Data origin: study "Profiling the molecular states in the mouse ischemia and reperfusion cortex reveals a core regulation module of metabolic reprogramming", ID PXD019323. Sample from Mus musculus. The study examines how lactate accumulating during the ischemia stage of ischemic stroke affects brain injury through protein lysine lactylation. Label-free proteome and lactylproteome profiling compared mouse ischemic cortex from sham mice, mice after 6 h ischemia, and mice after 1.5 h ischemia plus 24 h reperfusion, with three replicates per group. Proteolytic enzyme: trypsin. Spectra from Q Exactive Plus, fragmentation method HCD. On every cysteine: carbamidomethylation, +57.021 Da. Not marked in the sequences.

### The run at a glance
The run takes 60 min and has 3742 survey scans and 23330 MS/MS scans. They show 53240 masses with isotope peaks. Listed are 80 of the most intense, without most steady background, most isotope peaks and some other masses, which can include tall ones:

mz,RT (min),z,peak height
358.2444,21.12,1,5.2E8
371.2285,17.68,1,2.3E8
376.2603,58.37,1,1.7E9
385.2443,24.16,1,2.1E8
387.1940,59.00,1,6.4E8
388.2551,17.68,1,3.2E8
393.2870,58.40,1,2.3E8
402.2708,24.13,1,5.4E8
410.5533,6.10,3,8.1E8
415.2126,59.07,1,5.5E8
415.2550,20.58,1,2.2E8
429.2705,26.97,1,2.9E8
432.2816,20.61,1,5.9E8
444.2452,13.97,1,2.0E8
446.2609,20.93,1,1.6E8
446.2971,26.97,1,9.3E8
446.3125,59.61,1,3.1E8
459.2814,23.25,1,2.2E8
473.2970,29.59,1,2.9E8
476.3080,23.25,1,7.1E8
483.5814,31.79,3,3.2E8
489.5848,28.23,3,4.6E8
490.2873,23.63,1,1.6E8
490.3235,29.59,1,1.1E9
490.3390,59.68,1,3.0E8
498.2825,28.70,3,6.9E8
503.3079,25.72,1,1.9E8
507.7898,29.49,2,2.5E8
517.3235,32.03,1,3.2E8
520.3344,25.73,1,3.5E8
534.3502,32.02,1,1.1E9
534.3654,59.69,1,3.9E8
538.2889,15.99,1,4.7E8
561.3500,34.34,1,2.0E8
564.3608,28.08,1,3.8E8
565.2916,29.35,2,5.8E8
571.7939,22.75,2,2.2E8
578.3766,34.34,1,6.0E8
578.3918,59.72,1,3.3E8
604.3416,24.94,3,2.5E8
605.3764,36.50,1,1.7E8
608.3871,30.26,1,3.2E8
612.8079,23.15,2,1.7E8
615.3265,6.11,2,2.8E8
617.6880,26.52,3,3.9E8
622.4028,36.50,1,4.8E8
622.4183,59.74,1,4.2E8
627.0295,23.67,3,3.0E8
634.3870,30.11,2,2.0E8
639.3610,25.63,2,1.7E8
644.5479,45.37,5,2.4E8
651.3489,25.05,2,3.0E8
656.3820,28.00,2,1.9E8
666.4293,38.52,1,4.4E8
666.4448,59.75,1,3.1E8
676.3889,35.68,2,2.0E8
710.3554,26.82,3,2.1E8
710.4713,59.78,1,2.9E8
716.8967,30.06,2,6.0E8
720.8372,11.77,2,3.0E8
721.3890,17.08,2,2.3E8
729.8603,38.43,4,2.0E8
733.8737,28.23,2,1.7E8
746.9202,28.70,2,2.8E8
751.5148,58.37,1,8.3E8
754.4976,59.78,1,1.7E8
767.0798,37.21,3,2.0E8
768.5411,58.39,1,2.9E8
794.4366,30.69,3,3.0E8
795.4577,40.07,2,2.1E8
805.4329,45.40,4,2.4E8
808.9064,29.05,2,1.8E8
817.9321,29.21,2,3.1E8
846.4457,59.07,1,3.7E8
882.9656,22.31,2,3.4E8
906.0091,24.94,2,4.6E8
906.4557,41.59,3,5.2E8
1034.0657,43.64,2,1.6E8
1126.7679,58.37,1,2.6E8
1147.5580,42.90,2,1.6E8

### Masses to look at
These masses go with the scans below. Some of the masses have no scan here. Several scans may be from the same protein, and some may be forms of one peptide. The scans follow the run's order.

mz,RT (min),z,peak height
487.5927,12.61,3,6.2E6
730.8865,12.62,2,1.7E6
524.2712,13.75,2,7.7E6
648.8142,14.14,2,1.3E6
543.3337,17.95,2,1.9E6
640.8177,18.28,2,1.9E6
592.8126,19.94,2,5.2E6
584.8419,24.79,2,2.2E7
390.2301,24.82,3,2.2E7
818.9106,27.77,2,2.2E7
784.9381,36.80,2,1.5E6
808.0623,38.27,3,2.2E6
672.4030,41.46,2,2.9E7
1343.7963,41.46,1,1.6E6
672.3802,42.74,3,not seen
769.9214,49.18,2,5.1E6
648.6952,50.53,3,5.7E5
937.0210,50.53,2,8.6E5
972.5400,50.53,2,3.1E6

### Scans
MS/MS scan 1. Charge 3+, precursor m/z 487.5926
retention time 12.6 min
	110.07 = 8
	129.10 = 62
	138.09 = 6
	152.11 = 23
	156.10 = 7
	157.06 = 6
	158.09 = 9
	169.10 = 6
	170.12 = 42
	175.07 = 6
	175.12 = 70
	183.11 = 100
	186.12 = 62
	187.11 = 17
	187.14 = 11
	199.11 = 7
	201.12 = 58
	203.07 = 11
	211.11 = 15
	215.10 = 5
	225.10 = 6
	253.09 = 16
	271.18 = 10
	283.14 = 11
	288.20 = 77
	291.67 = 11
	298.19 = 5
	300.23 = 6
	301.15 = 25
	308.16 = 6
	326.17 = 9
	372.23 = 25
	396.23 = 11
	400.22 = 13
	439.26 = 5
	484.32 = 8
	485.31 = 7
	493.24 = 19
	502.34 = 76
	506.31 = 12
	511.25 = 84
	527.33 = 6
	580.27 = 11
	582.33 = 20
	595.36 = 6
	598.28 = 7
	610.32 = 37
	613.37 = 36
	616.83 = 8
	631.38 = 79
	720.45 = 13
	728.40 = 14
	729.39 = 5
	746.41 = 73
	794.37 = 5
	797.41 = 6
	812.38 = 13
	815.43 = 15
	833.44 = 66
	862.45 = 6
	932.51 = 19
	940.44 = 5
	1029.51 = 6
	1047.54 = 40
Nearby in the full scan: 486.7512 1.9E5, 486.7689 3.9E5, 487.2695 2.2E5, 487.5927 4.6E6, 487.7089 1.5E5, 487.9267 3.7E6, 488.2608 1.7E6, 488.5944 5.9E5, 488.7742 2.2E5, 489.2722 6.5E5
Assigned peaks: y1+ +R (175.12) | y2+ +L (288.20) | y3+ +K[+86.0368] (502.34) | y4+ +E (631.38) | y5+ +D (746.41) | y6+ +S (833.44) | y7+ +V (932.51) | y8+ +D (1047.54) | y10++ +GK (616.83) | y1-NH3+ (158.09) | y2-NH3+ (271.18) | y3-H2O+ (484.32) | y3-NH3+ (485.31) | y4-H2O+ (613.37) | y5-H2O+ (728.40) | y6-H2O+ (815.43) | b2-H2O+ (211.11) | b4-H2O+ (396.23) | b4-NH3++ (199.11) | b5-H2O+ (511.25) | b6-H2O+ (610.32) | b8-H2O+ (812.38) | a2+ (201.12) | int VS-H2O (169.10) | int SD-CO (175.07) | int GK (186.12) | int VS (187.11) | int SD (203.07) | int DV (215.10) | int GKD (301.15) | int VGKD (400.22)
First choice: EVGKDVSDEK[+86.0368]LR - probable, 90%
From: Citrate synthase, mitochondrial (Cs, Q9CZU6)

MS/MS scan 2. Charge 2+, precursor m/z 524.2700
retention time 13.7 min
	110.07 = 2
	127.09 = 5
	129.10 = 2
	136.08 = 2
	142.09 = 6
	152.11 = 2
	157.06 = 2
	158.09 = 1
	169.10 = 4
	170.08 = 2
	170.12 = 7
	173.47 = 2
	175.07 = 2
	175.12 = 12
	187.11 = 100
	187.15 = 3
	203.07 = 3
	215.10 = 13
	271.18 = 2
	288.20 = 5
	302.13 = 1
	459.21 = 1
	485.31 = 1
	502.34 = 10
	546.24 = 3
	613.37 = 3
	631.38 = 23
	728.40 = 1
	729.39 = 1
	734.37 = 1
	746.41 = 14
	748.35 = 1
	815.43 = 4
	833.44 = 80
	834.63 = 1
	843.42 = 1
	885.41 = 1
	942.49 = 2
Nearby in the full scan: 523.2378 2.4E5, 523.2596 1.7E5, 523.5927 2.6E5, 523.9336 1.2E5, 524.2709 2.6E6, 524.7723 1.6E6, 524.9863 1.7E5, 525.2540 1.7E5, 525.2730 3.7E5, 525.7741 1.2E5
Against scan 1, this peptide measures about 413.23 Da lighter. Shared peaks include that scan's y1+, y2+, y3+, y4+, y5+ and y6+.
Assigned peaks: y1+ +R (175.12) | y2+ +L (288.20) | y3+ +K[+86.0368] (502.34) | y4+ +E (631.38) | y5+ +D (746.41) | y6+ +S (833.44) | b2+ +DV (215.10) | b3+ +S (302.13) | y1-NH3+ (158.09) | y2-NH3+ (271.18) | y3-NH3+ (485.31) | y4-H2O+ (613.37) | y5-H2O+ (728.40) | y6-H2O+ (815.43) | a2+ (187.11) | int SD-CO (175.07) | int SD (203.07) | int DEK[+86.0368] (459.21) | int SDEK[+86.0368] (546.24)
First choice: DVSDEK[+86.0368]LR - probable, 90%
From: Citrate synthase, mitochondrial (Cs, Q9CZU6)

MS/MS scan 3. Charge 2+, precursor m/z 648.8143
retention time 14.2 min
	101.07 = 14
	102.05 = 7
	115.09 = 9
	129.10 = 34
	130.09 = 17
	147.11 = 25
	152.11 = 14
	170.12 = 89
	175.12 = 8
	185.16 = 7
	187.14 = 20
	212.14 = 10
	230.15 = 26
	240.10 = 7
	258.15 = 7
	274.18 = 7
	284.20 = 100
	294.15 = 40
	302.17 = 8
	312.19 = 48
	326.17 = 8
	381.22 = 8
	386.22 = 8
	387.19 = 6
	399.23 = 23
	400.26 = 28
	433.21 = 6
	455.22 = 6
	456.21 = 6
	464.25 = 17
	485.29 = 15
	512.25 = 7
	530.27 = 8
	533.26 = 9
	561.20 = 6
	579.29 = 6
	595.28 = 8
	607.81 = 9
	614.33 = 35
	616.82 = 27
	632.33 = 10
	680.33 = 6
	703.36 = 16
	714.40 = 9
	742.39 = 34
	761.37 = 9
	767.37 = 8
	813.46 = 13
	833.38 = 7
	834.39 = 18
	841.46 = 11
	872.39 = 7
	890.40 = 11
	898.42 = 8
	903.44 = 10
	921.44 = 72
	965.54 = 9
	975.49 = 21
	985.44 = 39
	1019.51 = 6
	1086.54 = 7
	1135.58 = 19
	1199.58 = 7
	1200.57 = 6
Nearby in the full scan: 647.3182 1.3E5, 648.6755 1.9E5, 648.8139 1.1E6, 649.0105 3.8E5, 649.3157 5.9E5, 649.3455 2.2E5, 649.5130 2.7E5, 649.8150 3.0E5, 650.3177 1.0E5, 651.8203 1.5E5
Assigned peaks: y1+ +K (147.11) | y2+ +M[+15.9949] (294.15) | y4+ +GL (464.25) | y5+ +D (579.29) | y6+ +T (680.33) | y7+ +S (767.37) | y8+ +M (898.42) | y9+ +S (985.44) | y10+ +K[+86.0368] (1199.58) | b2+ +PK[+86.0368] (312.19) | b3+ +S (399.23) | b4+ +M (530.27) | b7+ +STD (833.38) | b8+ +G (890.40) | y1-H2O+ (129.10) | y1-NH3+ (130.09) | y2-CH4SO+ (230.15) | y4-CH4SO+ (400.26) | y7-CH4SO+ (703.36) | y9-CH4SO+ (921.44) | y10-CH4SO+ (1135.58) | b3-H2O+ (381.22) | b4-H2O+ (512.25) | b8-H2O+ (872.39) | a2+ (284.20) | prec-CH4SO++ (616.82) | int TDGL (387.19) | int K[+86.0368]SM (433.21)
First choice: PK[+86.0368]SMSTDGLM[+15.9949]K - probable, 90%
From: Citrate synthase, mitochondrial (Cs, Q9CZU6)

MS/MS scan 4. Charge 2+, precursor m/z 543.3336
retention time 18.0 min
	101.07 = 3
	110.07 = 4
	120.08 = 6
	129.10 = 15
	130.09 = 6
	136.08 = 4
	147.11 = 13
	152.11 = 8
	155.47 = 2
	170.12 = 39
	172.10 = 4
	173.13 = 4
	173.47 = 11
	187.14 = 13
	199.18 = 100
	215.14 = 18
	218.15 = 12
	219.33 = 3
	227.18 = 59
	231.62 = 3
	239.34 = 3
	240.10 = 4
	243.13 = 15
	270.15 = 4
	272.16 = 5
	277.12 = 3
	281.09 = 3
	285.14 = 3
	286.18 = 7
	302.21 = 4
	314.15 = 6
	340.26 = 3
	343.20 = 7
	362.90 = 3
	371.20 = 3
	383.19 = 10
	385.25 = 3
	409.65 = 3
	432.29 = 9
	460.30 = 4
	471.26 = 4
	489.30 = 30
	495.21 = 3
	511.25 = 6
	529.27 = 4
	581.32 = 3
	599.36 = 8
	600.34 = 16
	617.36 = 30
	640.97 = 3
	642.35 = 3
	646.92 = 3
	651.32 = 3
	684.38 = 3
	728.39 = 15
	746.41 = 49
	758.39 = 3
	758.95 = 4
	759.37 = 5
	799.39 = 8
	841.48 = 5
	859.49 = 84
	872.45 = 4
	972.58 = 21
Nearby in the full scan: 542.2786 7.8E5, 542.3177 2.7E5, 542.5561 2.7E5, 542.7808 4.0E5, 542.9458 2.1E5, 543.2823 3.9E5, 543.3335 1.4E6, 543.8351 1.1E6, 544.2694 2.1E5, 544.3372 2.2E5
Assigned peaks: y1+ +K (147.11) | y2+ +A (218.15) | y3+ +K[+86.0368] (432.29) | y4+ +G (489.30) | y5+ +Q (617.36) | y6+ +E (746.41) | y7+ +L (859.49) | y8+ +L (972.58) | b2+ +IL (227.18) | b3+ +L (340.26) | y1-H2O+ (129.10) | y1-NH3+ (130.09) | y5-NH3+ (600.34) | y6-H2O+ (728.39) | y7-H2O+ (841.48) | a2+ (199.18) | int LE-CO (215.14) | int LE (243.13) | int GK[+86.0368] (272.16) | int K[+86.0368]A (286.18) | int GK[+86.0368]A (343.20) | int QGK[+86.0368]A (471.26) | int EQGK[+86.0368] (529.27) | immonium Q (101.07)
First choice: ILLEQGK[+86.0368]AK - probable, 90%
From: Citrate synthase, mitochondrial (Cs, Q9CZU6)

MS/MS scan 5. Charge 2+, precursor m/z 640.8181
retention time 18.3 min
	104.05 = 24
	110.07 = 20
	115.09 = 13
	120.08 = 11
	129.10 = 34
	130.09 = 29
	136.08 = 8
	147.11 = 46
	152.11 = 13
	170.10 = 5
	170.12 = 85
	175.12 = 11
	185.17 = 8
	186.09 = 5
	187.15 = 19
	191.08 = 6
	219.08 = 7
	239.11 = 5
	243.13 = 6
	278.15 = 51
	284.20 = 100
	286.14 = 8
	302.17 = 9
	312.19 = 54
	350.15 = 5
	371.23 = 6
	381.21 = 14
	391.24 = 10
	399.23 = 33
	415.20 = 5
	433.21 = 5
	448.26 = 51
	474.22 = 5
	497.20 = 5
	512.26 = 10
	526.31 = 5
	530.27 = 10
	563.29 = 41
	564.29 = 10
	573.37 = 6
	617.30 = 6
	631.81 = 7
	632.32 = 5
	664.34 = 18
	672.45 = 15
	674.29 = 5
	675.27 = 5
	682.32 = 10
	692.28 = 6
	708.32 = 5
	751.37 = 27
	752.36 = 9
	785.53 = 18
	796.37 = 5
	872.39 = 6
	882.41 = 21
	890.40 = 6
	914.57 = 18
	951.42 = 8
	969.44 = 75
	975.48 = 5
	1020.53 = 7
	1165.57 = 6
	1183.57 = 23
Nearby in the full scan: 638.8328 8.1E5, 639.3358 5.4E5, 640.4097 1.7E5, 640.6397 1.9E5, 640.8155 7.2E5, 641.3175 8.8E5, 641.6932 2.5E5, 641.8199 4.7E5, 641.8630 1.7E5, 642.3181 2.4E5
Against scan 3, this peptide measures about 15.99 Da lighter. Shared peaks include scan 3's b2+, b3+, b4+, b8+ and y1+. Shifted by that mass: that scan's y2+ to 278.15, y4+ to 448.26, y5+ to 563.29, y6+ to 664.34, y7+ to 751.37.
Assigned peaks: y1+ +K (147.11) | y2+ +M (278.15) | y3+ +L (391.24) | y4+ +G (448.26) | y5+ +D (563.29) | y6+ +T (664.34) | y7+ +S (751.37) | y8+ +M (882.41) | y9+ +S (969.44) | y10+ +K[+86.0368] (1183.57) | b2+ +PK[+86.0368] (312.19) | b3+ +S (399.23) | b4+ +M (530.27) | b5+ +S (617.30) | b8+ +TDG (890.40) | y1-H2O+ (129.10) | y1-NH3+ (130.09) | y9-H2O+ (951.42) | y10-H2O+ (1165.57) | b3-H2O+ (381.21) | b4-H2O+ (512.26) | b8-H2O+ (872.39) | a2+ (284.20) | a3+ (371.23) | prec-H2O++ (631.81) | int SM-CO (191.08) | int SM (219.08) | int DGL (286.14) | int K[+86.0368]S (302.17) | int K[+86.0368]SM-H2O (415.20) | int K[+86.0368]SM (433.21) | immonium M (104.05)
First choice: PK[+86.0368]SMSTDGLMK - probable, 90%
From: Citrate synthase, mitochondrial (Cs, Q9CZU6)

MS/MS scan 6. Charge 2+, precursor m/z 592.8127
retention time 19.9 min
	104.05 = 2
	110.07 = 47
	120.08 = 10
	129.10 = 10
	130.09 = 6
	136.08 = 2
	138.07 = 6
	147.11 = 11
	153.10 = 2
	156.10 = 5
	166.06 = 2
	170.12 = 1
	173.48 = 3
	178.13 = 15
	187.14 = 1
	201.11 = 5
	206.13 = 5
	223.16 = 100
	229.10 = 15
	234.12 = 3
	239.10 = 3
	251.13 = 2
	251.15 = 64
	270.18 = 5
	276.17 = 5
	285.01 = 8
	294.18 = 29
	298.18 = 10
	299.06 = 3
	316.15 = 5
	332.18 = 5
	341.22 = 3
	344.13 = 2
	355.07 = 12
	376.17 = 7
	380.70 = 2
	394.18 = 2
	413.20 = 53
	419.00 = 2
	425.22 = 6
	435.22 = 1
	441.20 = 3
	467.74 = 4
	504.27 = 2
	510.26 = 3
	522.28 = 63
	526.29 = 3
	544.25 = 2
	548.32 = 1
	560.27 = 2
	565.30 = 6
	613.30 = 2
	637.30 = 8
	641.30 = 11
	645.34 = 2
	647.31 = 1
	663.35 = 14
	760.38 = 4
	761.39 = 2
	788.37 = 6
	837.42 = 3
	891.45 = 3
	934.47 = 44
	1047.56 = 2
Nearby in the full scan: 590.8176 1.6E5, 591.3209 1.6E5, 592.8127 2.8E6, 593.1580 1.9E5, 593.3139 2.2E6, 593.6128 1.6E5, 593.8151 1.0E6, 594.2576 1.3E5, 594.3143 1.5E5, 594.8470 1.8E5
Assigned peaks: y1+ +K (147.11) | y2+ +F (294.18) | y3+ +M (425.22) | y4+ +P (522.28) | y5+ +D (637.30) | y6+ +K[+72.0211] (837.42) | y7+ +P (934.47) | y7++ (467.74) | y8+ +L (1047.56) | b2+ +HL (251.15) | b4+ +PK[+72.0211] (548.32) | b5+ +D (663.35) | b5++ (332.18) | b6++ +P (380.70) | b7+ +M (891.45) | y1-H2O+ (129.10) | y1-NH3+ (130.09) | y2-H2O+ (276.17) | y4-H2O+ (504.27) | b5-H2O+ (645.34) | a2+ (223.16) | int PM-CO (201.11) | int PM (229.10) | int PK[+72.0211]-CO (270.18) | int PK[+72.0211] (298.18) | int K[+72.0211]D (316.15) | int DPM (344.13) | int PMF (376.17) | int PK[+72.0211]D (413.20) | int PK[+72.0211]DP (510.26) | int LPK[+72.0211]D (526.29) | int K[+72.0211]DPM (544.25) | int PK[+72.0211]DPM (641.30) | int PK[+72.0211]DPMF (788.37) | immonium M (104.05) | immonium H (110.07) | immonium F (120.08)
First choice: HLPK[+72.0211]DPMFK - probable, 90%
From: Citrate synthase, mitochondrial (Cs, Q9CZU6)

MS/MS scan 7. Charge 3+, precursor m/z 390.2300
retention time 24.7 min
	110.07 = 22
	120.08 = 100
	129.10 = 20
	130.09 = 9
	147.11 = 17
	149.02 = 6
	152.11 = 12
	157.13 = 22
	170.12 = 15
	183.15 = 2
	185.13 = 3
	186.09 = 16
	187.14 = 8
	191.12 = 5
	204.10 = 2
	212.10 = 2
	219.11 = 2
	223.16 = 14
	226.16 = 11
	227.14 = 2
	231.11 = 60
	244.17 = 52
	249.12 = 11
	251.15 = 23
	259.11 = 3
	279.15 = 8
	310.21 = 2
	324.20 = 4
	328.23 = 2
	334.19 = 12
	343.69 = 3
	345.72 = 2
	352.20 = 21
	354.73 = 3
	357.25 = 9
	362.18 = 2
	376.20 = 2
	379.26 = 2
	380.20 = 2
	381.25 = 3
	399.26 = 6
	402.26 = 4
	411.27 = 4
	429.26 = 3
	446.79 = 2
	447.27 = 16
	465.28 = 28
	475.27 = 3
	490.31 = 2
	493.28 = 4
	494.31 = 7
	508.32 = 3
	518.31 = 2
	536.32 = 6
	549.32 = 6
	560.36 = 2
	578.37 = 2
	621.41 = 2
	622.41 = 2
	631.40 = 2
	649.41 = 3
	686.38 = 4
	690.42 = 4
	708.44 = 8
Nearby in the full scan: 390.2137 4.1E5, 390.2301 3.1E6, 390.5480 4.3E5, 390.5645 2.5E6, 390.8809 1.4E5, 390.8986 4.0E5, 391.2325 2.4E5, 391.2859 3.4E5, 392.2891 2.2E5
Assigned peaks: y1+ +K (147.11) | y2+ +P (244.17) | y3+ +L (357.25) | y4+ +H (494.31) | y5+ +K[+86.0368] (708.44) | y5++ (354.73) | y6++ +L (411.27) | y7++ +A (446.79) | y1-H2O+ (129.10) | y1-NH3+ (130.09) | y2-H2O+ (226.16) | y2-NH3+ (227.14) | b2-H2O+ (259.11) | a2+ (249.12) | int ALK[+86.0368] (399.26) | int LK[+86.0368]H (465.28) | int ALK[+86.0368]H (536.32) | int LK[+86.0368]HL (578.37) | immonium H (110.07) | immonium F (120.08)
First choice: EFALK[+86.0368]HLPK - probable, 90%
From: Citrate synthase, mitochondrial (Cs, Q9CZU6)

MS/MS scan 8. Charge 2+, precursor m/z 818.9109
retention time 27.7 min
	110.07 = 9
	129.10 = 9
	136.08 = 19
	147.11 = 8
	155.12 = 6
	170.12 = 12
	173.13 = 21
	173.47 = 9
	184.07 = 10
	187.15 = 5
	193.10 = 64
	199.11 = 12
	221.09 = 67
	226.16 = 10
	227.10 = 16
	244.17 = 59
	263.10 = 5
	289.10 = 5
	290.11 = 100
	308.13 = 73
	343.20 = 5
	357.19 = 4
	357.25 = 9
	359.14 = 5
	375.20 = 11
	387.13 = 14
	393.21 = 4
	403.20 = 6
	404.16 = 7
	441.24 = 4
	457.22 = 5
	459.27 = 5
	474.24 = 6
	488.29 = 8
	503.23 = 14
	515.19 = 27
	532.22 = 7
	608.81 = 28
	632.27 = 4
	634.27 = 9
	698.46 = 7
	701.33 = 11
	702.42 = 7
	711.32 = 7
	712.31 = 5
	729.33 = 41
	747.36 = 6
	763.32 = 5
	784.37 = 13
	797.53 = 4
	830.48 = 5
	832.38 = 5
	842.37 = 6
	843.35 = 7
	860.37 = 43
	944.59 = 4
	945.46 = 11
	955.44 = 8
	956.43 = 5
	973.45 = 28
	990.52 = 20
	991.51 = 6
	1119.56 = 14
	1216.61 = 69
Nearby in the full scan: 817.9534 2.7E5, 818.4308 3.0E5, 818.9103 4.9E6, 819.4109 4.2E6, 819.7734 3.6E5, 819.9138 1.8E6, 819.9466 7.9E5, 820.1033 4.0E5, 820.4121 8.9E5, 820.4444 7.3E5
Assigned peaks: y1+ +K (147.11) | y2+ +P (244.17) | y3+ +L (357.25) | y4+ +M (488.29) | y5+ +K[+86.0368] (702.42) | y6+ +Q (830.48) | y7+ +C (990.52) | y8+ +E (1119.56) | y9+ +P (1216.61) | y9++ (608.81) | b2+ +GY (221.09) | b3+ +S (308.13) | y1-H2O+ (129.10) | y2-H2O+ (226.16) | b3-H2O+ (290.11) | b4-H2O+ (403.20) | b10-NH3++ (632.27) | a2+ (193.10) | int PE-CO (199.11) | int PE (227.10) | int CQ (289.10) | int QK[+86.0368] (343.20) | int PEC (387.13) | int K[+86.0368]ML (459.27) | int QK[+86.0368]M (474.24) | int CQK[+86.0368] (503.23) | int PECQ (515.19) | int CQK[+86.0368]M (634.27) | int PECQK[+86.0368] (729.33) | int PECQK[+86.0368]M (860.37) | immonium Y (136.08)
First choice: GYSIPECQK[+86.0368]MLPK - probable, 90%
From: Citrate synthase, mitochondrial (Cs, Q9CZU6)

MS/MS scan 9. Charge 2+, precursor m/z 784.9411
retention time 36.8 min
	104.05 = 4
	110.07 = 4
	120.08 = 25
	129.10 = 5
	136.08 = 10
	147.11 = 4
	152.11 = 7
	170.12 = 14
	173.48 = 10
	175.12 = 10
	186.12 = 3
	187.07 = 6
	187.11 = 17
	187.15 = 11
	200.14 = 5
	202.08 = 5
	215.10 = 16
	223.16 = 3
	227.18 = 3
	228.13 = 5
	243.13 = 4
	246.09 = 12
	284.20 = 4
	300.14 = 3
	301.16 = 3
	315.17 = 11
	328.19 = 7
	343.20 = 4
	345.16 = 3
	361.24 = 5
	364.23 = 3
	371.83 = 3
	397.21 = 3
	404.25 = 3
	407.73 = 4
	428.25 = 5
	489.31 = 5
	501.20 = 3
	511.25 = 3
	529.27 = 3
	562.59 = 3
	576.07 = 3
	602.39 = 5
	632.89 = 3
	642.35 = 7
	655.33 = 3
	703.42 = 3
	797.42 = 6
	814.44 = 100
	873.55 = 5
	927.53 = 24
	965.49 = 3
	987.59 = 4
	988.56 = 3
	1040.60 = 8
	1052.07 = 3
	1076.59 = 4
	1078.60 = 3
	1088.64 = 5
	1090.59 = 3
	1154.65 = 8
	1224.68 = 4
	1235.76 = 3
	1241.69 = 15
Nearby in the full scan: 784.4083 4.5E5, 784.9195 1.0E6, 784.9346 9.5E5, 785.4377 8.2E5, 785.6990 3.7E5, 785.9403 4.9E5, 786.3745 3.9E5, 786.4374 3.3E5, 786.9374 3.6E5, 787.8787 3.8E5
Assigned peaks: y1+ +R (175.12) | y6+ (814.44) | y6++ (407.73) | y7+ +I (927.53) | y8+ +L (1040.60) | y9+ +N (1154.65) | y10+ +S (1241.69) | b2+ +DV (215.10) | b3+ +L (328.19) | b5+ +SN (529.27) | b6+ +L (642.35) | y6-NH3+ (797.42) | y10-NH3+ (1224.68) | b4-H2O+ (397.21) | b5-H2O+ (511.25) | a2+ (187.11) | int NL-CO (200.14) | int SN (202.08) | int LI (227.18) | int NL (228.13) | int LSN (315.17) | int LSNL (428.25)
First choice: DVLSNLIPK[+86.0368]EQAR - probable, 90%
From: Citrate synthase, mitochondrial (Cs, Q9CZU6)

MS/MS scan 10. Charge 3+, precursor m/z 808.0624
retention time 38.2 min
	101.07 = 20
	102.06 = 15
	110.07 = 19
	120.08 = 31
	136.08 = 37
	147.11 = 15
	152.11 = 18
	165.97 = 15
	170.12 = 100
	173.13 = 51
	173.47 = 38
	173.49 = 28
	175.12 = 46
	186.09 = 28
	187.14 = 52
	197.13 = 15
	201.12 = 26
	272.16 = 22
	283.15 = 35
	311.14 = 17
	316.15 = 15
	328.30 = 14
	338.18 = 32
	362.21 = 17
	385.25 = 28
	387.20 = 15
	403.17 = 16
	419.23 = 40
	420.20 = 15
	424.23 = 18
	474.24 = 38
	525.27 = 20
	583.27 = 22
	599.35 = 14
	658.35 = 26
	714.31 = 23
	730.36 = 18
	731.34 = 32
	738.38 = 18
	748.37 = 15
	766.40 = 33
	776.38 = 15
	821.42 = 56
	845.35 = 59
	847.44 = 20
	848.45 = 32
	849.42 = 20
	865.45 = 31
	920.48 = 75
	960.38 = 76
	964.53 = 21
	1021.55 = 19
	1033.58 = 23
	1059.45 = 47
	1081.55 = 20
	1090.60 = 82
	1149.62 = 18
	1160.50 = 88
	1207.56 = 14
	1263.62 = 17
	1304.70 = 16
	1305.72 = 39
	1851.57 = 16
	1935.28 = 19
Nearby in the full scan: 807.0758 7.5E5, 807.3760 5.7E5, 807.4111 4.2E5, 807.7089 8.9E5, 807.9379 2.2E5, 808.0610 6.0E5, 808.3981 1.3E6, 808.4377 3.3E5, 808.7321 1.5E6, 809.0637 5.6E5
Assigned peaks: y1+ +R (175.12) | y4+ +GGM (420.20) | y5+ +Y (583.27) | y6+ +M (714.31) | y7+ +M (845.35) | y8+ +D (960.38) | y9+ +V (1059.45) | y10+ +T (1160.50) | b6+ (766.40) | b7+ +V (865.45) | b8+ +V (964.53) | b9+ +G (1021.55) | b10+ +Q (1149.62) | y4-NH3+ (403.17) | b6-H2O+ (748.37) | b7-H2O+ (847.44) | b7-H2O++ (424.23) | a1+ (101.07) | int TVD (316.15) | immonium H (110.07) | immonium Y (136.08)
First choice: QQHGK[+86.0368]TVVGQITVDMMYGGMR - probable, 90%
From: Citrate synthase, mitochondrial (Cs, Q9CZU6)

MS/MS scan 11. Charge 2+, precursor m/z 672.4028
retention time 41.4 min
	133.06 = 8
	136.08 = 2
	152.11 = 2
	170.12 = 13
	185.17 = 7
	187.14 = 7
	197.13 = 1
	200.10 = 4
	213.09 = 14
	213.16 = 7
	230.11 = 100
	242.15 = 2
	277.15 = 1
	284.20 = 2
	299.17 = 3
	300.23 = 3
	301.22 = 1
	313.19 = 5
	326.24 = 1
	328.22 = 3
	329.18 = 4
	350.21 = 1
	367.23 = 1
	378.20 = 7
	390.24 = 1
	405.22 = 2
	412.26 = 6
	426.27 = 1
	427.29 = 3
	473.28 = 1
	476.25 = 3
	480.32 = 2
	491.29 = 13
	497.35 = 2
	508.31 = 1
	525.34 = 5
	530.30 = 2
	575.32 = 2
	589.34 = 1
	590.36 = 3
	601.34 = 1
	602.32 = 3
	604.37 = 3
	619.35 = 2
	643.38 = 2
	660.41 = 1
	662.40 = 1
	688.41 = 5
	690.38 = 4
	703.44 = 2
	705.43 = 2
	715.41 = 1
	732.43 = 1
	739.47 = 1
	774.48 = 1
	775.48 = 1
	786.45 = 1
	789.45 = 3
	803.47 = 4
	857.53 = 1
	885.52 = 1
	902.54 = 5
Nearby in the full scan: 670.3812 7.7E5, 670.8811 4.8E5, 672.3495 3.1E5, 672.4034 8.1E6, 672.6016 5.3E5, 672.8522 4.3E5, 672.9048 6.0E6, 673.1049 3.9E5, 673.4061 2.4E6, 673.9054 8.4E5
Assigned peaks: y1+ +N (133.06) | y2+ +P (230.11) | y3+ +V (329.18) | b2+ +LV (213.16) | b3+ +A (284.20) | b4+ +Q (412.26) | b5+ +L (525.34) | b6+ +Y (688.41) | b7+ +K[+86.0368] (902.54) | b8++ +I (508.31) | y2-NH3+ (213.09) | b7-NH3+ (885.52) | a2+ (185.17) | a5+ (497.35) | a6+ (660.41) | int VP (197.13) | int AQ (200.10) | int QL (242.15) | int LY (277.15) | int VAQ (299.17) | int K[+86.0368]I-CO (300.23) | int AQL (313.19) | int K[+86.0368]I (328.22) | int YK[+86.0368]-CO (350.21) | int YK[+86.0368] (378.20) | int QLY (405.22) | int K[+86.0368]IV (427.29) | int AQLY (476.25) | int LYK[+86.0368] (491.29) | int YK[+86.0368]IV (590.36) | int LYK[+86.0368]I (604.37) | int QLYK[+86.0368] (619.35) | immonium Y (136.08)
First choice: LVAQLYK[+86.0368]IVPN - probable, 90%
From: Citrate synthase, mitochondrial (Cs, Q9CZU6)

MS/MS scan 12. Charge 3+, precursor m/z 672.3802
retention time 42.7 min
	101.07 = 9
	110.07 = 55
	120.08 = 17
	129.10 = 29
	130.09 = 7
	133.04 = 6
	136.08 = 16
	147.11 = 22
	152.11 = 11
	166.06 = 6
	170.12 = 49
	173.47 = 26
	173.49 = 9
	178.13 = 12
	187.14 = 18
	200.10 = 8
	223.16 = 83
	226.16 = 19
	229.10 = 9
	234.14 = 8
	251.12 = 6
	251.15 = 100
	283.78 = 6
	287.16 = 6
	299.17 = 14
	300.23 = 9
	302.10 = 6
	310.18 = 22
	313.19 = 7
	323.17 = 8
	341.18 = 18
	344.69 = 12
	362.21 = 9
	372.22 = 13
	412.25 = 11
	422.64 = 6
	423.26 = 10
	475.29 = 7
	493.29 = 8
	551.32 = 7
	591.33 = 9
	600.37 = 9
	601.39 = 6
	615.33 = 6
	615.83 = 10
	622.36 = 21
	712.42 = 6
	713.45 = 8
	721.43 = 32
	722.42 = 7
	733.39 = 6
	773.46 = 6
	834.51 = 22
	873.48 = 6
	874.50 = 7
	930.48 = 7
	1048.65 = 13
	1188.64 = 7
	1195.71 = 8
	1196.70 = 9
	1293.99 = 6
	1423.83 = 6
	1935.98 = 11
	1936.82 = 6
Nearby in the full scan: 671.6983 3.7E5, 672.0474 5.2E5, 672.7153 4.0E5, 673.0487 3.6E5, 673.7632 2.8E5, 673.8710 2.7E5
Assigned peaks: y1+ +K (147.11) | y2+ +Y (310.18) | y3+ +L (423.26) | y4+ +Q (551.32) | y5+ +A (622.36) | y6+ +V (721.43) | y7+ +L (834.51) | y8+ +K[+86.0368] (1048.65) | y9+ +F (1195.71) | y11++ +PM (712.42) | b2+ +HL (251.15) | b5+ +PKD (591.33) | b6++ +P (344.69) | y1-H2O+ (129.10) | y1-NH3+ (130.09) | y14-H2O++ (873.48) | b5-H2O++ (287.16) | a2+ (223.16) | int AQ (200.10) | int PK (226.16) | int PM (229.10) | int VAQ (299.17) | int AQL (313.19) | int PKD (341.18) | int FK[+86.0368] (362.21) | int LVAQ (412.25) | int FK[+86.0368]L (475.29) | immonium Q (101.07) | immonium H (110.07) | immonium F (120.08) | immonium Y (136.08)
First choice: HLPKDPMFK[+86.0368]LVAQLYK with an M+1 precursor - probable, 90%
From: Citrate synthase, mitochondrial (Cs, Q9CZU6)

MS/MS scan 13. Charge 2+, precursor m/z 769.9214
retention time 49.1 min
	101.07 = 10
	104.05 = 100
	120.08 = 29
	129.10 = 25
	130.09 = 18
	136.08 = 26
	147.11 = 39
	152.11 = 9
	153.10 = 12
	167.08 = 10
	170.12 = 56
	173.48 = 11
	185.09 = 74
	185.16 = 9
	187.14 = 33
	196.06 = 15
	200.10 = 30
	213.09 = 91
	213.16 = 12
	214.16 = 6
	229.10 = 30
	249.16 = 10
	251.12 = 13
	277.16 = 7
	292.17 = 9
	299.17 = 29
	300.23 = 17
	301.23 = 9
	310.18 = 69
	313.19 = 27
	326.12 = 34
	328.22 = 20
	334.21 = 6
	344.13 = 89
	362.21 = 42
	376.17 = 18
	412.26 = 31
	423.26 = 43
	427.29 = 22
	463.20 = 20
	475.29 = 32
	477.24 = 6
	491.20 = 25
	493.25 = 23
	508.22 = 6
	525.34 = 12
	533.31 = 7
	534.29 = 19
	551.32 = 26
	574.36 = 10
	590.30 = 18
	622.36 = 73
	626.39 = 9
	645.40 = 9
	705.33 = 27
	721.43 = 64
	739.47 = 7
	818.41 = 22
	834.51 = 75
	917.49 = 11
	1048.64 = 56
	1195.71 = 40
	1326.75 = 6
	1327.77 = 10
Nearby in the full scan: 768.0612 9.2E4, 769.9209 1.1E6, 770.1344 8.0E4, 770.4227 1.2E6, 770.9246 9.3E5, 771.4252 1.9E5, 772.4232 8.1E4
Assigned peaks: y1+ +K (147.11) | y2+ +Y (310.18) | y3+ +L (423.26) | y4+ +Q (551.32) | y5+ +A (622.36) | y6+ +V (721.43) | y7+ +L (834.51) | y8+ +K[+86.0368] (1048.64) | y9+ +F (1195.71) | y10+ +M (1326.75) | b2+ +DP (213.09) | b3+ +M (344.13) | b4+ +F (491.20) | b5+ +K[+86.0368] (705.33) | b6+ +L (818.41) | b7+ +V (917.49) | y1-H2O+ (129.10) | y1-NH3+ (130.09) | y2-H2O+ (292.17) | y4-NH3+ (534.29) | b3-H2O+ (326.12) | a2+ (185.09) | a4+ (463.20) | int LV-CO (185.16) | int AQ (200.10) | int LV (213.16) | int PM (229.10) | int LY-CO (249.16) | int LY (277.16) | int VAQ (299.17) | int K[+86.0368]L-CO (300.23) | int AQL (313.19) | int K[+86.0368]L (328.22) | int FK[+86.0368]-CO (334.21) | int FK[+86.0368] (362.21) | int PMF (376.17) | int LVAQ (412.26) | int K[+86.0368]LV (427.29) | int FK[+86.0368]L (475.29) | int MFK[+86.0368] (493.25) | int FK[+86.0368]LV (574.36) | int PMFK[+86.0368] (590.30) | immonium Q (101.07) | immonium M (104.05) | immonium F (120.08) | immonium Y (136.08)
First choice: DPMFK[+86.0368]LVAQLYK - probable, 90%
From: Citrate synthase, mitochondrial (Cs, Q9CZU6)

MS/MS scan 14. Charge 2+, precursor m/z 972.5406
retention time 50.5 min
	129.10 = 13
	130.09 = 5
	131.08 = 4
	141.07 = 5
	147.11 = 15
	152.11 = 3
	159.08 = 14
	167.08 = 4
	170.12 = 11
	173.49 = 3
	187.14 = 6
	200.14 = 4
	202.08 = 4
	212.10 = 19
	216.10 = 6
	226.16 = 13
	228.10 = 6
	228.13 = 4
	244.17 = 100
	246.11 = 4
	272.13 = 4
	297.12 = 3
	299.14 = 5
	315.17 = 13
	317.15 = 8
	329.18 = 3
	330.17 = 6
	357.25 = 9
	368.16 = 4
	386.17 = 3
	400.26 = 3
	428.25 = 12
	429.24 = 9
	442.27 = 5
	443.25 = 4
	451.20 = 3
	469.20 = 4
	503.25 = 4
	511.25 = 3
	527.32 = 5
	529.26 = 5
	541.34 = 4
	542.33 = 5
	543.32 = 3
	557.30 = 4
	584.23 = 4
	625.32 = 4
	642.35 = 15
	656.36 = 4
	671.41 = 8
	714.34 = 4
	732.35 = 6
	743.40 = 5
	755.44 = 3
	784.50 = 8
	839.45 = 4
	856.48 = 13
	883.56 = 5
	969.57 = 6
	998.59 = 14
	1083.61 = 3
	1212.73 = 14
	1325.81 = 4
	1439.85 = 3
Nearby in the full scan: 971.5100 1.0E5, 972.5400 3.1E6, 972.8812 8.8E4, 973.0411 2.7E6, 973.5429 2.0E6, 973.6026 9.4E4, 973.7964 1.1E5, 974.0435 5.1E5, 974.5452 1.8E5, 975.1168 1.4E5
Assigned peaks: y1+ +K (147.11) | y2+ +P (244.17) | y3+ +I (357.25) | y6+ +SNL (671.41) | y7+ +L (784.50) | y8+ +V (883.56) | y9+ +D (998.59) | y10+ +K[+86.0368] (1212.73) | y11+ +L (1325.81) | y12+ +N (1439.85) | b2+ +AS (159.08) | b4+ +AS (317.15) | b8+ (732.35) | y1-H2O+ (129.10) | y1-NH3+ (130.09) | y2-H2O+ (226.16) | b2-H2O+ (141.07) | b3-H2O+ (212.10) | b4-H2O+ (299.14) | b5-H2O+ (386.17) | b8-H2O+ (714.34) | a2+ (131.08) | int NL-CO (200.14) | int SN (202.08) | int TN (216.10) | int SAS-H2O (228.10) | int NL (228.13) | int SAS (246.11) | int LSN (315.17) | int TNL (329.18) | int K[+86.0368]D (330.17) | int LSNL (428.25) | int K[+86.0368]DV (429.24) | int NLK[+86.0368] (442.27) | int LK[+86.0368]D (443.25) | int TNLK[+86.0368] (543.32) | int NLK[+86.0368]D (557.30)
First choice: ASASSTNLK[+86.0368]DVLSNLIPK - probable, 90%
From: Citrate synthase, mitochondrial (Cs, Q9CZU6)

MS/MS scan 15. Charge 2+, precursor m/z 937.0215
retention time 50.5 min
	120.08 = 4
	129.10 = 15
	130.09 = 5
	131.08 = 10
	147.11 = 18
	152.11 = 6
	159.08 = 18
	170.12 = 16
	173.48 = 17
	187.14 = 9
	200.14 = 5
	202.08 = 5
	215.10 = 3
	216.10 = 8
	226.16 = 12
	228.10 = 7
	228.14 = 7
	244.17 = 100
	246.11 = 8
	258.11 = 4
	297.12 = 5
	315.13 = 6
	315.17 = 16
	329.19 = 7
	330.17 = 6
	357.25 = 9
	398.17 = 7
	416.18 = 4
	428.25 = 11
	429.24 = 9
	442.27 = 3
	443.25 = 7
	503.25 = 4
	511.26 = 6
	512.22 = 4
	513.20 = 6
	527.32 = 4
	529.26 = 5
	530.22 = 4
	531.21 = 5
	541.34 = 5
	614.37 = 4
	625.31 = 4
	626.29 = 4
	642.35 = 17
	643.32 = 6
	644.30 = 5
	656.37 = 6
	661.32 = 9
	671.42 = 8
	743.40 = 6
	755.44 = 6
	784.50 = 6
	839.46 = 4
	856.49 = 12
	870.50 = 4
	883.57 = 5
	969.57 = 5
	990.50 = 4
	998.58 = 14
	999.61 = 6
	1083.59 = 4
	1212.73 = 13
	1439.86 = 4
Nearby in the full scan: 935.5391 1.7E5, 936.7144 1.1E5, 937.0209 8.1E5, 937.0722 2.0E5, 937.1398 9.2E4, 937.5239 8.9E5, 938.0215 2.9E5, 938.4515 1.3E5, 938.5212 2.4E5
Compared with scan 14, the neutral mass is about 71.04 Da lighter. The two peak together, so the shorter may have broken off the longer in the ion source. Shared peaks include scan 14's y2+, y3+, y6+, y7+, y8+, y9+, y10+ and y12+. Moved by the same mass: scan 14's b4+ to 246.11 (b3+ here), b8+ to 661.32 (b7+ here).
Assigned peaks: y1+ +K (147.11) | y2+ +P (244.17) | y3+ +I (357.25) | y6+ +SNL (671.42) | y7+ +L (784.50) | y8+ +V (883.57) | y9+ +D (998.58) | y10+ +K[+86.0368] (1212.73) | y12+ +NL (1439.86) | b2+ +SA (159.08) | b3+ +S (246.11) | b7+ (661.32) | b9+ +K[+86.0368]D (990.50) | y1-H2O+ (129.10) | y1-NH3+ (130.09) | y2-H2O+ (226.16) | b3-H2O+ (228.10) | b4-H2O+ (315.13) | b5-H2O+ (416.18) | b6-H2O+ (530.22) | b6-NH3+ (531.21) | b7-H2O+ (643.32) | b7-NH3+ (644.30) | a2+ (131.08) | int NL-CO (200.14) | int SN (202.08) | int DV (215.10) | int TN (216.10) | int NL (228.14) | int LSN (315.17) | int TNL (329.19) | int K[+86.0368]D (330.17) | int LSNL (428.25) | int K[+86.0368]DV (429.24) | int NLK[+86.0368] (442.27) | int LK[+86.0368]D (443.25)
First choice: SASSTNLK[+86.0368]DVLSNLIPK - probable, 90%
From: Citrate synthase, mitochondrial (Cs, Q9CZU6)

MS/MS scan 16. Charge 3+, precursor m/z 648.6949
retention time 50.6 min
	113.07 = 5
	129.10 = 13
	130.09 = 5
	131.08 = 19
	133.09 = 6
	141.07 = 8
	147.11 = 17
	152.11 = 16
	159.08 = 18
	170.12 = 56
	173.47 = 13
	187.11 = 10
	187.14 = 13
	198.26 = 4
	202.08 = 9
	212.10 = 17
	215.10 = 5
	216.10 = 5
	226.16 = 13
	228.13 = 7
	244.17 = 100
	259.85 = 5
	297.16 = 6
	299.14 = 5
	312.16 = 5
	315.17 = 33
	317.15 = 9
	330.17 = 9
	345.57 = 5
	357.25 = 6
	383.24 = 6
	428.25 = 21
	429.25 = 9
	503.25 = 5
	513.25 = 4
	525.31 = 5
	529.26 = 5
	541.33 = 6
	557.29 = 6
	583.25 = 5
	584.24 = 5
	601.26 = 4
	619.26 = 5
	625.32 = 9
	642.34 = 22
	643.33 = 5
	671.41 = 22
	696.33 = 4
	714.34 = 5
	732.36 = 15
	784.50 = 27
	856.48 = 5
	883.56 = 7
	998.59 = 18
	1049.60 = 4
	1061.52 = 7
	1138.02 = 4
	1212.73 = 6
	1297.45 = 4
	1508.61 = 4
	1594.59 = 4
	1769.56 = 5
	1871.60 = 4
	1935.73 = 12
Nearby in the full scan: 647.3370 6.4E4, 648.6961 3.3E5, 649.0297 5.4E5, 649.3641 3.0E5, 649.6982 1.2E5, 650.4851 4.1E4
Same neutral mass as scan 14, at another charge and at about the same time. Recurring here: scan 14's y1+, y2+, y3+, y6+, y7+, y8+, y9+ and y10+.
Assigned peaks: y1+ +K (147.11) | y2+ +P (244.17) | y3+ +I (357.25) | y6+ +SNL (671.41) | y7+ +L (784.50) | y8+ +V (883.56) | y9+ +D (998.59) | y10+ +K[+86.0368] (1212.73) | b2+ +AS (159.08) | b4+ +AS (317.15) | b8+ (732.36) | b10+ +K[+86.0368]D (1061.52) | y1-H2O+ (129.10) | y1-NH3+ (130.09) | y2-H2O+ (226.16) | b2-H2O+ (141.07) | b3-H2O+ (212.10) | b4-H2O+ (299.14) | b7-H2O+ (601.26) | b8-H2O+ (714.34) | a2+ (131.08) | int DV-CO (187.11) | int SN (202.08) | int DV (215.10) | int TN (216.10) | int NL (228.13) | int LSN-H2O (297.16) | int LSN (315.17) | int K[+86.0368]D (330.17) | int LSNL (428.25) | int NLK[+86.0368]D (557.29)
First choice: ASASSTNLK[+86.0368]DVLSNLIPK - probable, 90%
From: Citrate synthase, mitochondrial (Cs, Q9CZU6)

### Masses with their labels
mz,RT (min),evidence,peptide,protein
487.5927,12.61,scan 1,EVGKDVSDEK[+86.0368]LR,Cs
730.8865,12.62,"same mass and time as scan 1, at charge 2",EVGKDVSDEK[+86.0368]LR,Cs
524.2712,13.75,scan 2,DVSDEK[+86.0368]LR,Cs
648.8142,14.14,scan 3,PK[+86.0368]SMSTDGLM[+15.9949]K,Cs
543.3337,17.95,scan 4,ILLEQGK[+86.0368]AK,Cs
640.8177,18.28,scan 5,PK[+86.0368]SMSTDGLMK,Cs
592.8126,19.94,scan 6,HLPK[+72.0211]DPMFK,Cs
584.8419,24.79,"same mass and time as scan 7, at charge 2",EFALK[+86.0368]HLPK,Cs
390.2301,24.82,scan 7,EFALK[+86.0368]HLPK,Cs
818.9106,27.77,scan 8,GYSIPECQK[+86.0368]MLPK,Cs
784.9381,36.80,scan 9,DVLSNLIPK[+86.0368]EQAR,Cs
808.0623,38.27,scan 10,QQHGK[+86.0368]TVVGQITVDMMYGGMR,Cs
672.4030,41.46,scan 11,LVAQLYK[+86.0368]IVPN,Cs
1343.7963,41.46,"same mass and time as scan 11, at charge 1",LVAQLYK[+86.0368]IVPN,Cs
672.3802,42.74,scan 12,HLPKDPMFK[+86.0368]LVAQLYK with an M+1 precursor,Cs
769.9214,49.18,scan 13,DPMFK[+86.0368]LVAQLYK,Cs
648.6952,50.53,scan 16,ASASSTNLK[+86.0368]DVLSNLIPK,Cs
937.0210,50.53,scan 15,SASSTNLK[+86.0368]DVLSNLIPK,Cs
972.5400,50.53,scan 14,ASASSTNLK[+86.0368]DVLSNLIPK,Cs

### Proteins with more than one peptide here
- Scans 1, 2, 3, 4, 5, 6, 7, 8, 9, 10, 11, 12, 13, 14, 15 and 16: 14 peptides of Citrate synthase, mitochondrial (Cs, Q9CZU6). These scans cover residues 26-47, 53-73, 95-107, 318-329, 362-395 and 449-459 of its 464 residues.